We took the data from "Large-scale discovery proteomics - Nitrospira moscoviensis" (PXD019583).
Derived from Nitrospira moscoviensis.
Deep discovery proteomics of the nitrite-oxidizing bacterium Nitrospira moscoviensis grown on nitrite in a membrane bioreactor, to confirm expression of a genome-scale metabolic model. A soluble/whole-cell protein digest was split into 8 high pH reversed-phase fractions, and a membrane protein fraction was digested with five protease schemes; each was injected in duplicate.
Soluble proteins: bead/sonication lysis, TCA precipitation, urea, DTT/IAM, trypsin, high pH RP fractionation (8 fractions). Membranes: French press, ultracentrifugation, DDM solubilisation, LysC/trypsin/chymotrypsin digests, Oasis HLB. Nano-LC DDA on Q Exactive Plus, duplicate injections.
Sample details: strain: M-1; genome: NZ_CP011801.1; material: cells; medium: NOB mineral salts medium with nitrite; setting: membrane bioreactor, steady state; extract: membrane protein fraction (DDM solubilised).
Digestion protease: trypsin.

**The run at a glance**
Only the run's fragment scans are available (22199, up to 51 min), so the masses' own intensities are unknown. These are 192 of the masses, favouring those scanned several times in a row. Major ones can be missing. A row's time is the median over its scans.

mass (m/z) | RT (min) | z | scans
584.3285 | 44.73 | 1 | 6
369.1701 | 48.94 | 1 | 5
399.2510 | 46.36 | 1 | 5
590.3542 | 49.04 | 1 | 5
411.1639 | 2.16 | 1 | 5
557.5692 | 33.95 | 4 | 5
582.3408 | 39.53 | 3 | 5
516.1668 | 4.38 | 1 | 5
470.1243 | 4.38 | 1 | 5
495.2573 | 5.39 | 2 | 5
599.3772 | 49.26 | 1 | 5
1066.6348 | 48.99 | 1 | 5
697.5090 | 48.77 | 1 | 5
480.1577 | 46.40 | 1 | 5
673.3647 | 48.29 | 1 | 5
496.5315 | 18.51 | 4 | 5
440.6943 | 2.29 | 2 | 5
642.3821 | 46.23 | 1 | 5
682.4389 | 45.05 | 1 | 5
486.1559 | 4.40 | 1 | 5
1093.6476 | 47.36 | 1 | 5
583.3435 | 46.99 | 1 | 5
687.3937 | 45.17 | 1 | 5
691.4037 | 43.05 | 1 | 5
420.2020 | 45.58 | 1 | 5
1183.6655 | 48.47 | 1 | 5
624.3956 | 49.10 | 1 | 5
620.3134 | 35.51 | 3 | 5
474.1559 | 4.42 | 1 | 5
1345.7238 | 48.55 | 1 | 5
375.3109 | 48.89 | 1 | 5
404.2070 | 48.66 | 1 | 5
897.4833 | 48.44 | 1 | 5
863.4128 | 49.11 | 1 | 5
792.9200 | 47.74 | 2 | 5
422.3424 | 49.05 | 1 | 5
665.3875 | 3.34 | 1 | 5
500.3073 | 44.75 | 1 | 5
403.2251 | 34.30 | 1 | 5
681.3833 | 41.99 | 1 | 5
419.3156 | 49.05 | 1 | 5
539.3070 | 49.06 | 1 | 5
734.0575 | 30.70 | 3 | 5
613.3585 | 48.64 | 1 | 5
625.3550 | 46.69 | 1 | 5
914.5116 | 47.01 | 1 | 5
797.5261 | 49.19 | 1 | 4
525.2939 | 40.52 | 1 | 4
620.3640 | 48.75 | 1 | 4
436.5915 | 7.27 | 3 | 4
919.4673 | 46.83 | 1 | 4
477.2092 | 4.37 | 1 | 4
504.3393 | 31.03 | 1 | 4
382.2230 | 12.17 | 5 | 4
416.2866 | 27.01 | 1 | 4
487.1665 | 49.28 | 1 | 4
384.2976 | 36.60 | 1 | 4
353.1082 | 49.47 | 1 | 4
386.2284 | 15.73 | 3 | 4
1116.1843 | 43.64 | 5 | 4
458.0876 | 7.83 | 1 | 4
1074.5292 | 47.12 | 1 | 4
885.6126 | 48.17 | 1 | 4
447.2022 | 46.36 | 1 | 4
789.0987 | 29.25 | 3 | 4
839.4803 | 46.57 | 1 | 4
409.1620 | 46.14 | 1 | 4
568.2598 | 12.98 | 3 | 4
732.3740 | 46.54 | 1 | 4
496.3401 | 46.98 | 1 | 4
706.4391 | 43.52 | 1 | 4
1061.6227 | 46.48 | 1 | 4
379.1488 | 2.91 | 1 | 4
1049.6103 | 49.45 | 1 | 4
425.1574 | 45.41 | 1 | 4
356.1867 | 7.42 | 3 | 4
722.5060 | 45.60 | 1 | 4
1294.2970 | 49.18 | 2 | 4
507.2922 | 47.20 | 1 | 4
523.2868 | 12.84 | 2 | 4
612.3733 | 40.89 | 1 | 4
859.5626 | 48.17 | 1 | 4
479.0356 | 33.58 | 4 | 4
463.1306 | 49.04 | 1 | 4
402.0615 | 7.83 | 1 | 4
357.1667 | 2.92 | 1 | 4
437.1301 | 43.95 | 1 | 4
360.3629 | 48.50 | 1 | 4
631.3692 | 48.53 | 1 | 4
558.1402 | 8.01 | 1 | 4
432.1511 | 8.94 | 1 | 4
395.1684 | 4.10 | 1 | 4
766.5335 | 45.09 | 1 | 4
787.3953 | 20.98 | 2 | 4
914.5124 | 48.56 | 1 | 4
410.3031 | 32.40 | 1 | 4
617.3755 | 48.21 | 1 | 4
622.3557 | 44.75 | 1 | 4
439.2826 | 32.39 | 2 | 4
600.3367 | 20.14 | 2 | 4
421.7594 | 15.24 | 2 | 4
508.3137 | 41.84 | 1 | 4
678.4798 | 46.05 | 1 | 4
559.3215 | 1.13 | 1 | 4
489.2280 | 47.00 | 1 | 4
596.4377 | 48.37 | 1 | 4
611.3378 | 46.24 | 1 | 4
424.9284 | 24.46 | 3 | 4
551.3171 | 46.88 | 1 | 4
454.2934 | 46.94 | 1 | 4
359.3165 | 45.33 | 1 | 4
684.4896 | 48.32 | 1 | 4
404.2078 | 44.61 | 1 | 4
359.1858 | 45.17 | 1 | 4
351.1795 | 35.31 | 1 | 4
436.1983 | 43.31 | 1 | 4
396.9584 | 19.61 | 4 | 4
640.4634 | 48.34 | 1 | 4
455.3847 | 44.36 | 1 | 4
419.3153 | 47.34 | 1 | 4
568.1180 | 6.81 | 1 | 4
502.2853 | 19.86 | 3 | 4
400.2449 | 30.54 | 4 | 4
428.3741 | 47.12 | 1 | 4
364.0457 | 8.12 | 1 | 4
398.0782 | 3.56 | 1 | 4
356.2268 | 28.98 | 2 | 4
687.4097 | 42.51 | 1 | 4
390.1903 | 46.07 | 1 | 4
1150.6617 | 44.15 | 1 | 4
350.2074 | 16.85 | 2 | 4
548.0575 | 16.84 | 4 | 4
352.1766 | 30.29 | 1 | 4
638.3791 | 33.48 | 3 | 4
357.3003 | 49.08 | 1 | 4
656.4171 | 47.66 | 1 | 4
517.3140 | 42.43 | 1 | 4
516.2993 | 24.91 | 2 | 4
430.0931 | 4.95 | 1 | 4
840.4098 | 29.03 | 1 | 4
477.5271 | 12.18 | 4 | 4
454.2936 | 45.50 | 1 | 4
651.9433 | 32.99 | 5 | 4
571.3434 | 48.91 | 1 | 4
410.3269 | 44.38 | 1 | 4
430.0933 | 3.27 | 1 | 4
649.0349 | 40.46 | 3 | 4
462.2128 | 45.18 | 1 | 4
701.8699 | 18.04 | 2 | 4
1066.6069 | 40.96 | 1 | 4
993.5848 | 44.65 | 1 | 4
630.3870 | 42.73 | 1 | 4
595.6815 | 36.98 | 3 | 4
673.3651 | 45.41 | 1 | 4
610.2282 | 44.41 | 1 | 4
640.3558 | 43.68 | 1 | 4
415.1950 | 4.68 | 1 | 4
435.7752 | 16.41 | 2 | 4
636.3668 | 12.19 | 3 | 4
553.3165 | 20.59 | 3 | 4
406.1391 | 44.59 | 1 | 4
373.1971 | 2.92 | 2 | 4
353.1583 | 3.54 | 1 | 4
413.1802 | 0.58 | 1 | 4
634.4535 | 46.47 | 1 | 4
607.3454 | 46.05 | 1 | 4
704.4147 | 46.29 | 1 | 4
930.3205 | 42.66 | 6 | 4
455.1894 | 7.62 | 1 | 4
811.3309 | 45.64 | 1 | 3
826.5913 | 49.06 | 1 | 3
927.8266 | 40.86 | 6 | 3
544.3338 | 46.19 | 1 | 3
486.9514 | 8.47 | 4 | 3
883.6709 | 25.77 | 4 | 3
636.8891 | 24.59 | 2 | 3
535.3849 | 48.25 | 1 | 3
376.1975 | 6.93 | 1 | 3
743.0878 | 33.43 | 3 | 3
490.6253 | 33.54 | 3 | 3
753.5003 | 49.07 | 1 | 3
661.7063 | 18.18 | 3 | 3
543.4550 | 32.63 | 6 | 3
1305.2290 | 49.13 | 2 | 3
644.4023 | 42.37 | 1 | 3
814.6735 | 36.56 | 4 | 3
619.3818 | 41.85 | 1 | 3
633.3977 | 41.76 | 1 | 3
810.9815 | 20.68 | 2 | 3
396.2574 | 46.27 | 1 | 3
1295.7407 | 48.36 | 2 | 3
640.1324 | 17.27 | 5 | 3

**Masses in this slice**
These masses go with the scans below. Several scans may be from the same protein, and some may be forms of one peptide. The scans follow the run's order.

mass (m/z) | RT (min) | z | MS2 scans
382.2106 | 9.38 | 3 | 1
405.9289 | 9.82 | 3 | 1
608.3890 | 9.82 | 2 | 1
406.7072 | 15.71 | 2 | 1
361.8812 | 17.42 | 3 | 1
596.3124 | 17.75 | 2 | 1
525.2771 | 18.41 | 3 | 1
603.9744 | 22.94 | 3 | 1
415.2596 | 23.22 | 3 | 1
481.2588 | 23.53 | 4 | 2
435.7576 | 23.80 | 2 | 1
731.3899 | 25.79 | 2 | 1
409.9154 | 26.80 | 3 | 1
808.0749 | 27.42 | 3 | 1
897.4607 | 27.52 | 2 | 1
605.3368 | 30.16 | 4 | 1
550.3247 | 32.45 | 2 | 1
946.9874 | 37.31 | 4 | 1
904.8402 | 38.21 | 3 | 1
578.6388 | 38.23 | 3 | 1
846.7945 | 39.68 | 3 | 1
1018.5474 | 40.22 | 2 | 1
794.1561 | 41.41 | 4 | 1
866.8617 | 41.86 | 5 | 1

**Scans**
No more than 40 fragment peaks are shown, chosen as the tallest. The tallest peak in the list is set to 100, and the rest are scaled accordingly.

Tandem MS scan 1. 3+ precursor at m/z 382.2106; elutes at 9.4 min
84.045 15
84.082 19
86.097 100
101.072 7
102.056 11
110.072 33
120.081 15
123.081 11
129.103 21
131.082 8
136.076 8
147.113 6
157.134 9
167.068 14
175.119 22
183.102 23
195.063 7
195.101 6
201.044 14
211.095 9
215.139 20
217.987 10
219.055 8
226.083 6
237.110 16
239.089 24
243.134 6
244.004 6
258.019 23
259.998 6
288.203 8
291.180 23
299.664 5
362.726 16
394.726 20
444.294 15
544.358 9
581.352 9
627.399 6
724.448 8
Candidate sequences:
#1 LENPM(+15.99)QIRK (confidence 99%)
Source protein: Large ribosomal subunit protein uL29 (rpmC, A0A0K2GAK8)
Peaks accounted for: y1 at 147.113 | y4 at 544.358 | y6^2 at 394.726 | b2 at 243.134 | y1-18 at 129.103 | y6-64 at 724.448 | y6-64^2 at 362.726 | a2 at 215.139 | Imm-E-18 at 84.045 | Imm-K-17 at 84.082 | Imm-L/I at 86.097 | Imm-Q at 101.072 | Imm-E at 102.056

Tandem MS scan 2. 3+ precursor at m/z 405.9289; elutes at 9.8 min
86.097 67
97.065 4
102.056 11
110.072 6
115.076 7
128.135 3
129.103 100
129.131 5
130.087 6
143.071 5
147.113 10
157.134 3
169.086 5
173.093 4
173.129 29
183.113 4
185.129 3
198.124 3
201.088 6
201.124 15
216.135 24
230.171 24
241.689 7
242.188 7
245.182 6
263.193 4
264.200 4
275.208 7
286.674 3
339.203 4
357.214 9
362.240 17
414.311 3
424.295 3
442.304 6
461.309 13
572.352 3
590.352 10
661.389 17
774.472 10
Candidate sequences:
#1 IKTVIAEVSKK (confidence 99%)
Source protein: Large ribosomal subunit protein uL29 (rpmC, A0A0K2GAK8)
Peaks accounted for: y1 at 147.113 | y2 at 275.208 | y3 at 362.240 | y4 at 461.309 | y5 at 590.352 | y6 at 661.389 | y7 at 774.472 | b2 at 242.188 | b4 at 442.304 | y1-18 at 129.103 | y1-17 at 130.087 | y5-18^2 at 286.674 | b4-18 at 424.295 | a4 at 414.311 | Imm-L/I at 86.097 | Imm-E at 102.056

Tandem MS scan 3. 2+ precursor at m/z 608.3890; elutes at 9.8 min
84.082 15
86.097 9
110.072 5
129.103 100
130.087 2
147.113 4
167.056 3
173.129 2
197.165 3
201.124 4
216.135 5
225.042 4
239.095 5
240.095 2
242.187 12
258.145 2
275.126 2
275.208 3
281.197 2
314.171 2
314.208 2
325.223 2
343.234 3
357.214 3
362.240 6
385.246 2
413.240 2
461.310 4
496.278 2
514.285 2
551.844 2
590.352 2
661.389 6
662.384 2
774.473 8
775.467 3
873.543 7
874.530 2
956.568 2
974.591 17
Same neutral mass as scan 2, at another charge and at about the same time. Shared peaks include scan 2's b2, y1, y2, y3, y4, y5, y6 and y7.
Candidate sequences:
#1 IKTVIAEVSKK (confidence 99%)
Source protein: Large ribosomal subunit protein uL29 (rpmC, A0A0K2GAK8)
Peaks accounted for: y1 at 147.113 | y2 at 275.208 | y3 at 362.240 | y4 at 461.310 | y5 at 590.352 | y6 at 661.389 | y7 at 774.473 | y8 at 873.543 | y9 at 974.591 | y10^2 at 551.844 | b2 at 242.187 | b3 at 343.234 | y1-18 at 129.103 | y1-17 at 130.087 | b3-18 at 325.223 | IAE internal at 314.171 | TVI internal at 314.208 | TVIA internal at 385.246 | VIAE internal at 413.240 | Imm-K-17 at 84.082 | Imm-L/I at 86.097

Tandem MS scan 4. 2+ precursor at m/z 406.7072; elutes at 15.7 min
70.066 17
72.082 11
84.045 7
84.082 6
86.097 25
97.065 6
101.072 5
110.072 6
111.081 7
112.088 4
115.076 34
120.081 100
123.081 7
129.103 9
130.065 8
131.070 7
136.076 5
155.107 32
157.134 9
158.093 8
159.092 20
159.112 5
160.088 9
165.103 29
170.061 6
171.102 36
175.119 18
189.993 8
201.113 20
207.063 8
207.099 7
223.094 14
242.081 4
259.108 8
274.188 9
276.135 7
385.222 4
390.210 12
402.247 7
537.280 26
Candidate sequences:
#1 FQFGTGR (confidence 95%)
Source protein: Large ribosomal subunit protein uL29 (rpmC, A0A0K2GAK8)
Peaks accounted for: y1 at 175.119 | y4 at 390.210 | y5 at 537.280 | b2 at 276.135 | y1-17 at 158.093 | b2-17 at 259.108 | Imm-Q-17 at 84.045 | Imm-Q at 101.072 | Imm-R-17 at 112.088 | Imm-F at 120.081

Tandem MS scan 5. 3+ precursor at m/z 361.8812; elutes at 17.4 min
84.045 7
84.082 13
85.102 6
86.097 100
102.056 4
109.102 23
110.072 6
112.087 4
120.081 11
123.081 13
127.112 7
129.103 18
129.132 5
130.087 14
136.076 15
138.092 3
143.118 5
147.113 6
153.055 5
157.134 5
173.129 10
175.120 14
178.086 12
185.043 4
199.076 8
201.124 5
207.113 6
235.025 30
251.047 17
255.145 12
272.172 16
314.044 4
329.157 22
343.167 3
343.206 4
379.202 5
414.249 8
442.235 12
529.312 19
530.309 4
Candidate sequences:
#1 GRDLISGIPR (confidence 99%)
Source protein: Cell shape-determining protein MreB (mreB, A0A0K2G8L5)
Peaks accounted for: y1 at 175.120 | y2 at 272.172 | y5 at 529.312 | b3 at 329.157 | b4 at 442.235 | y2-17 at 255.145 | a4 at 414.249 | IS-28 internal at 173.129 | IS internal at 201.124 | Imm-L/I at 86.097 | Imm-R-17 at 112.087

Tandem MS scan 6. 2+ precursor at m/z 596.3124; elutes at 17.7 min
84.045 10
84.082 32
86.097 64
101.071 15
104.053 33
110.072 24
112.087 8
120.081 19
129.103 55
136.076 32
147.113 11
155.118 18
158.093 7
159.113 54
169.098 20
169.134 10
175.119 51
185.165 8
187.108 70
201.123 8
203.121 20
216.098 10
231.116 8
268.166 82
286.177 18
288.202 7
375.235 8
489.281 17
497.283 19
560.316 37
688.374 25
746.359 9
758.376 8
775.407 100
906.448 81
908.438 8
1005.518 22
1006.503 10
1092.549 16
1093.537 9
Candidate sequences:
#1 VSVMSQANSLR (confidence 99%)
Source protein: Cell shape-determining protein MreB (mreB, A0A0K2G8L5)
Peaks accounted for: y1 at 175.119 | y2 at 288.202 | y3 at 375.235 | y4 at 489.281 | y5 at 560.316 | y6 at 688.374 | y7 at 775.407 | y8 at 906.448 | y9 at 1005.518 | y10 at 1092.549 | b2 at 187.108 | b3 at 286.177 | y1-17 at 158.093 | y7-17 at 758.376 | b2-18 at 169.098 | b3-18 at 268.166 | a2 at 159.113 | SL internal at 201.123 | VM-28 internal at 203.121 | SQ internal at 216.098 | VM internal at 231.116 | Imm-Q-17 at 84.045 | Imm-L/I at 86.097 | Imm-Q at 101.071 | Imm-M at 104.053 | Imm-R-17 at 112.087

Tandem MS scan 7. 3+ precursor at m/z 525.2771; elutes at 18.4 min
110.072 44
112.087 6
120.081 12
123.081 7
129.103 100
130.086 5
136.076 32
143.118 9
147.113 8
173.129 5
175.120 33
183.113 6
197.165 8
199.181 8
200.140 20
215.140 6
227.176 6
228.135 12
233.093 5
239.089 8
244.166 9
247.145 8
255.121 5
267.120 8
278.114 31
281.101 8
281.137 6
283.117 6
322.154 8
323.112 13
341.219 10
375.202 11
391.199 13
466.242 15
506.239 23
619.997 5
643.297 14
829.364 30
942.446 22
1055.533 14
Candidate sequences:
#1 KYNLLIGEHMAER (confidence 99%)
Source protein: Cell shape-determining protein MreB (mreB, A0A0K2G8L5)
Peaks accounted for: y1 at 175.120 | y3 at 375.202 | y4 at 506.239 | y5 at 643.297 | y5^2 at 322.154 | y7 at 829.364 | y8 at 942.446 | y9 at 1055.533 | NLL internal at 341.219 | YNL internal at 391.199 | Imm-H at 110.072 | Imm-R-17 at 112.087 | Imm-Y at 136.076

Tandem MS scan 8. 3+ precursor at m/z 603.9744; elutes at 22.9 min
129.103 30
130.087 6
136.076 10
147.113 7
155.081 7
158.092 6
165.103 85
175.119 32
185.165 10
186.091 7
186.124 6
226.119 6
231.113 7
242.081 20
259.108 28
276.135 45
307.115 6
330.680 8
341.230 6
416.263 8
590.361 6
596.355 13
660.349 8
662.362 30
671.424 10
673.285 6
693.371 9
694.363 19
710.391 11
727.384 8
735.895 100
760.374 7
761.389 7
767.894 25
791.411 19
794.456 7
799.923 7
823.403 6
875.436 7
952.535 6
Candidate sequences:
#1 FQFGTGRLENPM(+15.99)QIR (confidence 90%)
Source protein: Large ribosomal subunit protein uL29 (rpmC, A0A0K2GAK8)
Peaks accounted for: y1 at 175.119 | y3 at 416.263 | y5 at 660.349 | y5^2 at 330.680 | y12^2 at 694.363 | y13^2 at 767.894 | b2 at 276.135 | y1-17 at 158.092 | y5-64 at 596.355 | y12-64^2 at 662.362 | y13-64^2 at 735.895 | y14-17^2 at 823.403 | b2-17 at 259.108

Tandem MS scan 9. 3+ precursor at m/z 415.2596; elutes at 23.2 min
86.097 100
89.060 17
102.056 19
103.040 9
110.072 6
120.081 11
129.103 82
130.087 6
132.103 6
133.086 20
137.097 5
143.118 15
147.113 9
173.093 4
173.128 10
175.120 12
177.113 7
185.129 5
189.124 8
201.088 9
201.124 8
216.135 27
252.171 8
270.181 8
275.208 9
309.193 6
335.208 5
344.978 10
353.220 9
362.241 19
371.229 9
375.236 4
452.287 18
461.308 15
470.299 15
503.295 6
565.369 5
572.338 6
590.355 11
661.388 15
Compared with scan 2, this peptide measures about 27.99 Da heavier. Shared peaks include that scan's y1, y2, y3, y4, y5 and y6. Moved by the same mass: scan 2's b2 to 270.181, b4 to 470.299.
Candidate sequences:
#1 (+27.99)-IKTVIAEVSKK (confidence 90%)
Source protein: Large ribosomal subunit protein uL29 (rpmC, A0A0K2GAK8)
Peaks accounted for: y1 at 147.113 | y2 at 275.208 | y3 at 362.241 | y4 at 461.308 | y5 at 590.355 | y6 at 661.388 | b2 at 270.181 | b3 at 371.229 | b4 at 470.299 | y1-18 at 129.103 | y1-17 at 130.087 | y5-18 at 572.338 | b2-18 at 252.171 | b3-18 at 353.220 | b3-18^2 at 177.113 | b4-18 at 452.287 | b5-18 at 565.369 | AE-28 internal at 173.093 | TV-28 internal at 173.128 | IA internal at 185.129 | AE internal at 201.088 | TV internal at 201.124 | SK internal at 216.135 | Imm-L/I at 86.097 | Imm-E at 102.056

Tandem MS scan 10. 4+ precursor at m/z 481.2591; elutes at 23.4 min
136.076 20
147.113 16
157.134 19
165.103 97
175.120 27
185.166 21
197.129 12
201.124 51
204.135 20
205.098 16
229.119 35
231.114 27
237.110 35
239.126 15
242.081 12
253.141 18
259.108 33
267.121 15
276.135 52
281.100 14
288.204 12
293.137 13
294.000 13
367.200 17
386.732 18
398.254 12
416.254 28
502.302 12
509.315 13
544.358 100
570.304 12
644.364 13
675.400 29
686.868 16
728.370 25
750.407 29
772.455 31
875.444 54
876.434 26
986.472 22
Compared with scan 8, this peptide measures about 112.11 Da heavier. Recurring here: scan 8's b2. Shifted by that mass, divided by the ion's charge: scan 8's y5 to 772.455 (y6 here), y5^2 to 386.732 (y6^2 here), y12^2 to 750.407 (y13^2 here).
Candidate sequences:
#1 FQFGTGRLENPMQIRK (confidence 90%)
Source protein: Large ribosomal subunit protein uL29 (rpmC, A0A0K2GAK8)
Peaks accounted for: y1 at 147.113 | y4 at 544.358 | y5 at 675.400 | y6 at 772.455 | y6^2 at 386.732 | y13^2 at 750.407 | b2 at 276.135 | b2-17 at 259.108 | QIR internal at 398.254

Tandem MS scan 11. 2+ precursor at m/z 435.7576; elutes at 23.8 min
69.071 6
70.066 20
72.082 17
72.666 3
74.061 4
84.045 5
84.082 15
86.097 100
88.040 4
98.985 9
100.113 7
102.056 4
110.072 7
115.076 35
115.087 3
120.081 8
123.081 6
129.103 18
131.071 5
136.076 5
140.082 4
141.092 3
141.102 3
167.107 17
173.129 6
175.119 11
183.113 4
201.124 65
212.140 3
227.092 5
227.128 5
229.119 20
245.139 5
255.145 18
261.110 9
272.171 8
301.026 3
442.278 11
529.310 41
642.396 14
Relative to scan 5, the neutral mass is about 213.12 Da lighter. Recurring here: scan 5's y1, y2 and y5. Moved by the same mass: scan 5's b4 to 229.119 (b2 here).
Candidate sequences:
#1 DLISGIPR (confidence 99%)
Source protein: Cell shape-determining protein MreB (mreB, A0A0K2G8L5)
Peaks accounted for: y1 at 175.119 | y2 at 272.171 | y4 at 442.278 | y5 at 529.310 | y6 at 642.396 | b2 at 229.119 | y2-17 at 255.145 | a1 at 88.040 | a2 at 201.124 | Imm-P at 70.066 | Imm-L/I at 86.097

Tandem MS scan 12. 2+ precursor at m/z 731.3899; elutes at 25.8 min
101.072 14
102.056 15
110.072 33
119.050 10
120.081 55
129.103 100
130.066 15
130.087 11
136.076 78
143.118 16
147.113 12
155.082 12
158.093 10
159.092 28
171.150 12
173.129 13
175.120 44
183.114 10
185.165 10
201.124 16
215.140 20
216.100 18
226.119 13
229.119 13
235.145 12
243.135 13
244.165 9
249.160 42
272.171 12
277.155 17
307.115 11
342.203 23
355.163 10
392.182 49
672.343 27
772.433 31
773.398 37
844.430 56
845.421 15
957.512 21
Candidate sequences:
#1 YLDLLATGGSQAPR (confidence 99%)
Source protein: Putative Oligoendopeptidase F (NITMOv2_3603, A0A0K2GGB6)
Peaks accounted for: y1 at 175.120 | y2 at 272.171 | y7 at 672.343 | y8 at 773.398 | y9 at 844.430 | y10 at 957.512 | b2 at 277.155 | b3 at 392.182 | y1-17 at 158.093 | b7-18 at 772.433 | a2 at 249.160 | LD-28 internal at 201.124 | SQ internal at 216.100 | LD internal at 229.119 | LDL internal at 342.203 | Imm-Q at 101.072 | Imm-Y at 136.076

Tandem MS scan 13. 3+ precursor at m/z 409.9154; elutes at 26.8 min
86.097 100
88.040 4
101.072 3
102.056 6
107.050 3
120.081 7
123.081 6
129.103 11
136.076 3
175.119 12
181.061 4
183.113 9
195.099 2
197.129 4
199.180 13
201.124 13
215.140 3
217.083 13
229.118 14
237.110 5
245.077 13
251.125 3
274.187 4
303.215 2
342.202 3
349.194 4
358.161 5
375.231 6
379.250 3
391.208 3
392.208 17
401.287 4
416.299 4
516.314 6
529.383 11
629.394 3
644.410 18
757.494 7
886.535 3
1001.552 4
Candidate sequences:
#1 ILDELDLLRK (confidence 99%)
Source protein: Cell shape-determining protein MreB (mreB, A0A0K2G8L5)
Peaks accounted for: y2 at 303.215 | y3 at 416.299 | y4 at 529.383 | y5 at 644.410 | y6 at 757.494 | y6^2 at 379.250 | y7 at 886.535 | y8 at 1001.552 | b3 at 342.202 | y1-18 at 129.103 | a2 at 199.180 | LD-28 internal at 201.124 | DE-28 internal at 217.083 | LD internal at 229.118 | DE internal at 245.077 | LDE internal at 358.161 | Imm-L/I at 86.097 | Imm-D at 88.040 | Imm-E at 102.056

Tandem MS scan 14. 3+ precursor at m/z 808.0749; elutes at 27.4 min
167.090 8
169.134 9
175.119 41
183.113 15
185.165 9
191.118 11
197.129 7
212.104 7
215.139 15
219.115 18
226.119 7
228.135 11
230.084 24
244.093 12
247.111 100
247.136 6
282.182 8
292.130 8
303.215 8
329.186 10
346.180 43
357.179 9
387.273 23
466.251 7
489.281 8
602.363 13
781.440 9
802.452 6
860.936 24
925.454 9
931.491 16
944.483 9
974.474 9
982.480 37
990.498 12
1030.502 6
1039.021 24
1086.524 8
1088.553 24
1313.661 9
Candidate sequences:
#1 VM(+15.99)VINEYQVNLGDESGRDLVR (confidence 90%)
Source protein: Putative Fe(2+)-trafficking protein YggX (NITMOv2_1765, A0A0K2GB59)
Peaks accounted for: y1 at 175.119 | y3 at 387.273 | y7 at 802.452 | y8 at 931.491 | y8^2 at 466.251 | y15^2 at 860.936 | y16^2 at 925.454 | y17^2 at 982.480 | y18^2 at 1039.021 | y19^2 at 1088.553 | b2 at 247.111 | b3 at 346.180 | y10-17 at 1086.524 | y12-17 at 1313.661 | y18-17^2 at 1030.502 | b2-64 at 183.113 | b3-64 at 282.182 | a2 at 219.115 | IN internal at 228.135 | NE internal at 244.093 | YQ internal at 292.130 | INE internal at 357.179

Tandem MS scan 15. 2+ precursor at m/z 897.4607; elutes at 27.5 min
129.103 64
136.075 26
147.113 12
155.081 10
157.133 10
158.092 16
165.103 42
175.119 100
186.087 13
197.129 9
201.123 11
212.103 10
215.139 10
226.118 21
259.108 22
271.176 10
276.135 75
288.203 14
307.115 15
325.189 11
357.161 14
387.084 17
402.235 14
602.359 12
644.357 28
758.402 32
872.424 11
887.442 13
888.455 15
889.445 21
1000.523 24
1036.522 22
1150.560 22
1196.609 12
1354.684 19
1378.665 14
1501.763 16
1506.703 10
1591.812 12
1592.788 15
Relative to scan 8, this peptide measures about 15.99 Da lighter. Recurring here: scan 8's b2 and y1. Shifted by that mass: that scan's y5 to 644.357.
Candidate sequences:
#1 FQFGTGRLENPMQIR (confidence 99%)
Source protein: Large ribosomal subunit protein uL29 (rpmC, A0A0K2GAK8)
Peaks accounted for: y1 at 175.119 | y2 at 288.203 | y5 at 644.357 | y6 at 758.402 | y7 at 887.442 | y8 at 1000.523 | b2 at 276.135 | b9 at 1036.522 | b10 at 1150.560 | b12 at 1378.665 | b13 at 1506.703 | y1-17 at 158.092 | y2-17 at 271.176 | y10-17 at 1196.609 | y12-17 at 1354.684 | y13-17 at 1501.763 | b2-17 at 259.108 | parent-18^2 at 888.455 | NP internal at 212.103 | PMQ internal at 357.161

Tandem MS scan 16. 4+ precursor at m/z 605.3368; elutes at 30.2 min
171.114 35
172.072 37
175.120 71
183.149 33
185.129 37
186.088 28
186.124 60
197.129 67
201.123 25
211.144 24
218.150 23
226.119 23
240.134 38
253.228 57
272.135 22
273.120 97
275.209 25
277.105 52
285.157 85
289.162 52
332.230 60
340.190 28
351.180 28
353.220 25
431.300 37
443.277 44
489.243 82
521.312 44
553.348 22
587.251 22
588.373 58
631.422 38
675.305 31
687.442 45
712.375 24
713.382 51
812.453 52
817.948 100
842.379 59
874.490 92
Candidate sequences:
#1 SGQINGLIGGLRGAAEYESLVGKK picked at isotope +1 (confidence 80%)
#2 SGQIN(+0.98)GLIGGLRGAAEYESLVGKK (confidence 10%)
Source protein: Uncharacterized protein (NITMOv2_3298, A0A0K2GFG2)
Peaks accounted for (top candidate): y2 at 275.209 | y3 at 332.230 | y4 at 431.300 | y6 at 631.422 | y6^3 at 211.144 | y16^2 at 817.948 | y17^2 at 874.490 | b3 at 273.120 | ING internal at 285.157

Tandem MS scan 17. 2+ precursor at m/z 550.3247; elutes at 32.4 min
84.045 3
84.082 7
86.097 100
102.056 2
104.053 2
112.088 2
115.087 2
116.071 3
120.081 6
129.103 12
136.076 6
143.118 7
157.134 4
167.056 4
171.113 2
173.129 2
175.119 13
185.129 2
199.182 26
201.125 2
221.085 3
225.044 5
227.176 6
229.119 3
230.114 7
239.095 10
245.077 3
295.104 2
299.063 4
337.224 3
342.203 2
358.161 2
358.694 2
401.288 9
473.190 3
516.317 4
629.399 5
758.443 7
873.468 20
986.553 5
Compared with scan 13, this peptide measures about 128.09 Da lighter. The peaks in common include that scan's b3. Moved by the same mass: that scan's y2 to 175.119 (y1 here), y4 to 401.288 (y3 here), y5 to 516.317 (y4 here), y6 to 629.399 (y5 here), y7 to 758.443 (y6 here).
Candidate sequences:
#1 ILDELDLLR (confidence 99%)
Source protein: Cell shape-determining protein MreB (mreB, A0A0K2G8L5)
Peaks accounted for: y1 at 175.119 | y3 at 401.288 | y4 at 516.317 | y5 at 629.399 | y6 at 758.443 | y7 at 873.468 | y8 at 986.553 | b2 at 227.176 | b3 at 342.203 | a2 at 199.182 | LD-28 internal at 201.125 | LD internal at 229.119 | DE internal at 245.077 | LDE internal at 358.161 | DELD internal at 473.190 | Imm-E-18 at 84.045 | Imm-L/I at 86.097 | Imm-E at 102.056 | Imm-R-17 at 112.088

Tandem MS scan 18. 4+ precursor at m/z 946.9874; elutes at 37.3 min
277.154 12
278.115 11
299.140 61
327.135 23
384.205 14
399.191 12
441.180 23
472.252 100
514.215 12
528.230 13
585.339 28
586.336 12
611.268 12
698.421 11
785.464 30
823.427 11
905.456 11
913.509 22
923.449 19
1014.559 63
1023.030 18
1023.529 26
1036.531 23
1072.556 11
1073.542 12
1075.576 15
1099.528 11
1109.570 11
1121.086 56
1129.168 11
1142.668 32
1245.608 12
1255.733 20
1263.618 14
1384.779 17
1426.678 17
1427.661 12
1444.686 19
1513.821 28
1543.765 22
Candidate sequences:
#1 YYNVVFHIGSTYVPVSDETVEELKTQSLLPAER picked at isotope +1 (confidence 99%)
Source protein: Uncharacterized protein (NITMOv2_4858, A0A0K2GJV9)
Peaks accounted for: y4 at 472.252 | y5 at 585.339 | y6 at 698.421 | y7 at 785.464 | y8 at 913.509 | y9 at 1014.559 | y10 at 1142.668 | y11 at 1255.733 | y12 at 1384.779 | y13 at 1513.821 | y18^2 at 1023.030 | y19^2 at 1072.556 | y20^2 at 1121.086 | b2 at 327.135 | b3 at 441.180 | b7 at 923.449 | b8 at 1036.531 | b12 at 1444.686 | b13 at 1543.765 | b11-18 at 1263.618 | b12-18 at 1426.678 | b12-17 at 1427.661 | b16-17^2 at 905.456 | a2 at 299.140 | YN internal at 278.115 | VFH internal at 384.205 | PVSD internal at 399.191 | PVSDE internal at 528.230 | y18^2+i at 1023.529

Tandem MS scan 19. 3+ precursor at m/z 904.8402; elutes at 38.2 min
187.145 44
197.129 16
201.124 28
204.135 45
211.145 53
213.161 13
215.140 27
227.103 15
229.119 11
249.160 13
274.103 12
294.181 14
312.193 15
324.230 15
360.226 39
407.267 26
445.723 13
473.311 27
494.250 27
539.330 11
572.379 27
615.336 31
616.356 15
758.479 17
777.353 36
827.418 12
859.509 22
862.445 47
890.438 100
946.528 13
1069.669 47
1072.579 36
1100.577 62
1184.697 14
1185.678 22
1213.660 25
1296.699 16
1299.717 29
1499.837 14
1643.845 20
Candidate sequences:
#1 FREETNLPIITVDDPLTSVVLGVGK (confidence 90%)
Source protein: Cell shape-determining protein MreB (mreB, A0A0K2G8L5)
Peaks accounted for: y2 at 204.135 | y4 at 360.226 | y5 at 473.311 | y6 at 572.379 | y8 at 758.479 | y11 at 1069.669 | y12 at 1184.697 | y13 at 1299.717 | y15 at 1499.837 | b6 at 777.353 | b7 at 890.438 | b7^2 at 445.723 | b8^2 at 494.250 | b9 at 1100.577 | b10 at 1213.660 | b14 at 1643.845 | b11-18 at 1296.699 | a7 at 862.445 | a9 at 1072.579 | IT-28 internal at 187.145 | IT-18 internal at 197.129 | TV internal at 201.124 | LP internal at 211.145 | VL internal at 213.161 | IT internal at 215.140 | PLT-18 internal at 294.181 | PLT internal at 312.193 | LPI internal at 324.230

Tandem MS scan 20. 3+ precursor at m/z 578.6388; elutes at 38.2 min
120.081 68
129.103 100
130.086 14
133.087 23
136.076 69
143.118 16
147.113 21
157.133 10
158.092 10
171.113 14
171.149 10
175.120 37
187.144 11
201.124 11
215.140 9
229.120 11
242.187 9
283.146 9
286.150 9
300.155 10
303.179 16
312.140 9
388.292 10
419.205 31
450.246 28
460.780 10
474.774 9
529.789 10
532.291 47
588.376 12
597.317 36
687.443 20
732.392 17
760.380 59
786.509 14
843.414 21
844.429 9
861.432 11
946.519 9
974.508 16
Candidate sequences:
#1 RFDLPMTLYFFGAR (confidence 90%)
Source protein: Lipoprotein (NITMOv2_1120, A0A0K2G9A4)
Peaks accounted for: y1 at 175.120 | y3 at 303.179 | y4 at 450.246 | y5 at 597.317 | b3 at 419.205 | b4 at 532.291 | b6 at 760.380 | b7 at 861.432 | b8 at 974.508 | y1-17 at 158.092 | y3-17 at 286.150 | b7-18 at 843.414 | a6 at 732.392 | a8 at 946.519 | TL-28 internal at 187.144 | DL-28 internal at 201.124 | TL internal at 215.140 | DL internal at 229.120 | Imm-F at 120.081 | Imm-Y at 136.076

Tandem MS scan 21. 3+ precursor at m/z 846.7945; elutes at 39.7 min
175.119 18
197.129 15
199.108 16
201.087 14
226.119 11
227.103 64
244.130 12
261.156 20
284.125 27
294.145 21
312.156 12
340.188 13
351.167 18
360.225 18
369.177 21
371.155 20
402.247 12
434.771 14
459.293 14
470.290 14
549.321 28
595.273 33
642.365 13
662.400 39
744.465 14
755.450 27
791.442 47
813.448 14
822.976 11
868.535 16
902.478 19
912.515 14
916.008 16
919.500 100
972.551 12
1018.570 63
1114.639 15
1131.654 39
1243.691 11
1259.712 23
Candidate sequences:
#1 (-17.03)-QLSGPELADKEKQLVQELFNLR (confidence 99%)
Source protein: Large ribosomal subunit protein uL29 (rpmC, A0A0K2GAK8)
Peaks accounted for: y1 at 175.119 | y3 at 402.247 | y4 at 549.321 | y5 at 662.400 | y6 at 791.442 | y7 at 919.500 | y8 at 1018.570 | y9 at 1131.654 | y10 at 1259.712 | y13^2 at 822.976 | y15^2 at 916.008 | y16^2 at 972.551 | b3 at 312.156 | b4 at 369.177 | b6 at 595.273 | y7-17 at 902.478 | b3-18 at 294.145 | b4-18 at 351.167 | a2 at 197.129 | PE-28 internal at 199.108 | PE internal at 227.103 | DK internal at 244.130 | GPE internal at 284.125 | PEL internal at 340.188 | SGPE internal at 371.155
Probably mixed in: M(+15.99)GKPLVIIAEEVEGEALATLVVNK [z=3] - y2 at 261.156 | y3 at 360.225 | y4 at 459.293 | b6 at 642.365 | y7 at 744.465 | b7 at 755.450 | b8 at 868.535 | y12 at 1243.691

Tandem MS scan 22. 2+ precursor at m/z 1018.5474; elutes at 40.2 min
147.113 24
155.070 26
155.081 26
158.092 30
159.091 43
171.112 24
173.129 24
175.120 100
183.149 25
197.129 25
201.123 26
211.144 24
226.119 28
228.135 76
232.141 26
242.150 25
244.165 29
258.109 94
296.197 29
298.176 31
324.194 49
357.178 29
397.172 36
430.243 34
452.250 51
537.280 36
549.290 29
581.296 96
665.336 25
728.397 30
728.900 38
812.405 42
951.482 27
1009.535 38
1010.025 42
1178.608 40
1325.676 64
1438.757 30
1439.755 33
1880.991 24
Candidate sequences:
#1 (-17.03)-QLVQELFNLRFQFGTGR (confidence 99%)
Source protein: Large ribosomal subunit protein uL29 (rpmC, A0A0K2GAK8)
Peaks accounted for: y1 at 175.120 | y2 at 232.141 | y5 at 537.280 | y6 at 665.336 | y7 at 812.405 | y12^2 at 728.397 | b3 at 324.194 | b4 at 452.250 | b5 at 581.296 | y1-17 at 158.092 | y8-17 at 951.482 | y10-17 at 1178.608 | y11-17 at 1325.676 | y12-17 at 1438.757 | a2 at 197.129 | a3 at 296.197 | parent-18^2 at 1009.535 | parent-17^2 at 1010.025 | VQ internal at 228.135 | QE internal at 258.109 | VQE internal at 357.178 | y12^2+i at 728.900 | y12-17+i at 1439.755

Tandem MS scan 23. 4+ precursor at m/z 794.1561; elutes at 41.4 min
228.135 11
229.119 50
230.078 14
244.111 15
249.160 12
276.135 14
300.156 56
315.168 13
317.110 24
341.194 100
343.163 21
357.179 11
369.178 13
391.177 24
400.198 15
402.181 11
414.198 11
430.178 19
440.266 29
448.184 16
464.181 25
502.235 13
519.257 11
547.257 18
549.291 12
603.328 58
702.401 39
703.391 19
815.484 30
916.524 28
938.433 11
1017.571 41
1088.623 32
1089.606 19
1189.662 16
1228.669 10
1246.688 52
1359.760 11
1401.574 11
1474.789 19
Candidate sequences:
#1 GFAGDVFGWFSNDLAIDLGTATTLVYVHGK picked at isotope +2 (confidence 90%)
#2 GFAGDVFGWFSN(+0.98)DLAIDLGTATTLVYVHGK picked at isotope +1 (confidence 5%)
Source protein: Cell shape-determining protein MreB (mreB, A0A0K2G8L5)
Peaks accounted for (top candidate): y3 at 341.194 | y4 at 440.266 | y5 at 603.328 | y6 at 702.401 | y7 at 815.484 | y8 at 916.524 | y9 at 1017.571 | y10 at 1088.623 | y11 at 1189.662 | y12 at 1246.688 | y13 at 1359.760 | y14 at 1474.789 | b3 at 276.135 | b5 at 448.184 | b6 at 547.257 | y12-18 at 1228.669 | b5-18 at 430.178 | a6 at 519.257 | DL internal at 229.119 | ND internal at 230.078 | GW internal at 244.111 | DLA internal at 300.156 | SND internal at 317.110 | NDL internal at 343.163 | FGW internal at 391.177 | YVH internal at 400.198 | NDLA internal at 414.198 | FSND internal at 464.181

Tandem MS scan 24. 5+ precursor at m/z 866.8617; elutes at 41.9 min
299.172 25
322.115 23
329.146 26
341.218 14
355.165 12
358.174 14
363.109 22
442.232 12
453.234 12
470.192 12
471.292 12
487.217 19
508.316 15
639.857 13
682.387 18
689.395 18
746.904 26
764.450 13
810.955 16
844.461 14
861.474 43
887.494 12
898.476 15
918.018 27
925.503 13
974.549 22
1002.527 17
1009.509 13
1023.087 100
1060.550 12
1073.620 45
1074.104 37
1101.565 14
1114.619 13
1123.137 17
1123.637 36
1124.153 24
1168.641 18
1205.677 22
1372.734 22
Candidate sequences:
#1 SAAQELVQAIQSVMKGDYYVTPLITKDVISTFLTMGRPR picked at isotope +3 (confidence 45%)
#2 SAAQELVQAIQ(+0.98)SVMKGDYYVTPLITKDVISTFLTMGRPR picked at isotope +2 (confidence 35%)
#3 SAAQELVQ(+0.98)AIQSVMKGDYYVTPLITKDVISTFLTMGRPR picked at isotope +2 (confidence 10%)
Source protein: Response regulator, LuxR family (NITMOv2_4038, A0A0K2GIJ7)
Peaks accounted for (top candidate): y11^2 at 639.857 | y12^2 at 689.395 | y13^2 at 746.904 | y14^2 at 810.955 | y15^2 at 861.474 | y16^2 at 918.018 | y17^2 at 974.549 | y18^2 at 1023.087 | y18^3 at 682.387 | y19^2 at 1073.620 | y20^2 at 1123.137 | b4 at 358.174 | b5 at 487.217 | b9 at 898.476 | y20-17^2 at 1114.619 | b5-17 at 470.192 | VQA internal at 299.172 | AQE internal at 329.146 | LVQ internal at 341.218 | AQEL internal at 442.232 | y20^2+i at 1123.637

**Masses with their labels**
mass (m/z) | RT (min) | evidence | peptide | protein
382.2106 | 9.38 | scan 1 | LENPM(+15.99)QIRK | rpmC
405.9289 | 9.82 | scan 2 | IKTVIAEVSKK | rpmC
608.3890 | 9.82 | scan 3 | IKTVIAEVSKK | rpmC
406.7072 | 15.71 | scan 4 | FQFGTGR | rpmC
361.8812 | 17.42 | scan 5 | GRDLISGIPR | mreB
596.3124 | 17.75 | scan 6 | VSVMSQANSLR | mreB
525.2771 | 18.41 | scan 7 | KYNLLIGEHMAER | mreB
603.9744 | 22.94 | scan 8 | FQFGTGRLENPM(+15.99)QIR | rpmC
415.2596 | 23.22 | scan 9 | (+27.99)-IKTVIAEVSKK | rpmC
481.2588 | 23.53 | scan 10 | FQFGTGRLENPMQIRK | rpmC
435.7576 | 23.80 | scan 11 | DLISGIPR | mreB
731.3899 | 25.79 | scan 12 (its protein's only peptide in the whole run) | YLDLLATGGSQAPR | Putative Oligoendopeptidase F (A0A0K2GGB6) (rests on one peptide)
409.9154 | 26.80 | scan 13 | ILDELDLLRK | mreB
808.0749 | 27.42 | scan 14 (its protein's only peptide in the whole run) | VM(+15.99)VINEYQVNLGDESGRDLVR | Putative Fe(2+)-trafficking protein YggX (A0A0K2GB59) (rests on one peptide)
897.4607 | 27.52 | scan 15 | FQFGTGRLENPMQIR | rpmC
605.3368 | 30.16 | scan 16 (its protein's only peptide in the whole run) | SGQINGLIGGLRGAAEYESLVGKK picked at isotope +1 (uncertain) | Uncharacterized protein (A0A0K2GFG2) (rests on one peptide)
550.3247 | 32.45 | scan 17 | ILDELDLLR | mreB
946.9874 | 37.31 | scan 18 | YYNVVFHIGSTYVPVSDETVEELKTQSLLPAER picked at isotope +1 | Uncharacterized protein (A0A0K2GJV9)
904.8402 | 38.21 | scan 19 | FREETNLPIITVDDPLTSVVLGVGK | mreB
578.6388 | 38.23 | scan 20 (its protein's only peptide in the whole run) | RFDLPMTLYFFGAR | Lipoprotein (A0A0K2G9A4) (rests on one peptide)
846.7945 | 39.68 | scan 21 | (-17.03)-QLSGPELADKEKQLVQELFNLR | rpmC
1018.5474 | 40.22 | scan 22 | (-17.03)-QLVQELFNLRFQFGTGR | rpmC
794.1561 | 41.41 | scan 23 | GFAGDVFGWFSNDLAIDLGTATTLVYVHGK picked at isotope +2 | mreB
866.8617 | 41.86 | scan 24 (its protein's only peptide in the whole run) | SAAQELVQAIQSVMKGDYYVTPLITKDVISTFLTMGRPR picked at isotope +3 (uncertain) | Response regulator, LuxR family (A0A0K2GIJ7) (rests on one peptide)

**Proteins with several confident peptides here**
- Scans 1, 2, 3, 4, 8, 9, 10, 15, 21 and 22: 7 peptides of Large ribosomal subunit protein uL29 (rpmC, A0A0K2GAK8). These scans cover residues 10-47 and 55-65 of its 72 residues.
- Scans 5, 6, 7, 11, 13, 17, 19 and 23: 8 peptides of Cell shape-determining protein MreB (mreB, A0A0K2G8L5). These scans cover residues 2-31, 202-214, 235-244 and 304-349 of its 349 residues.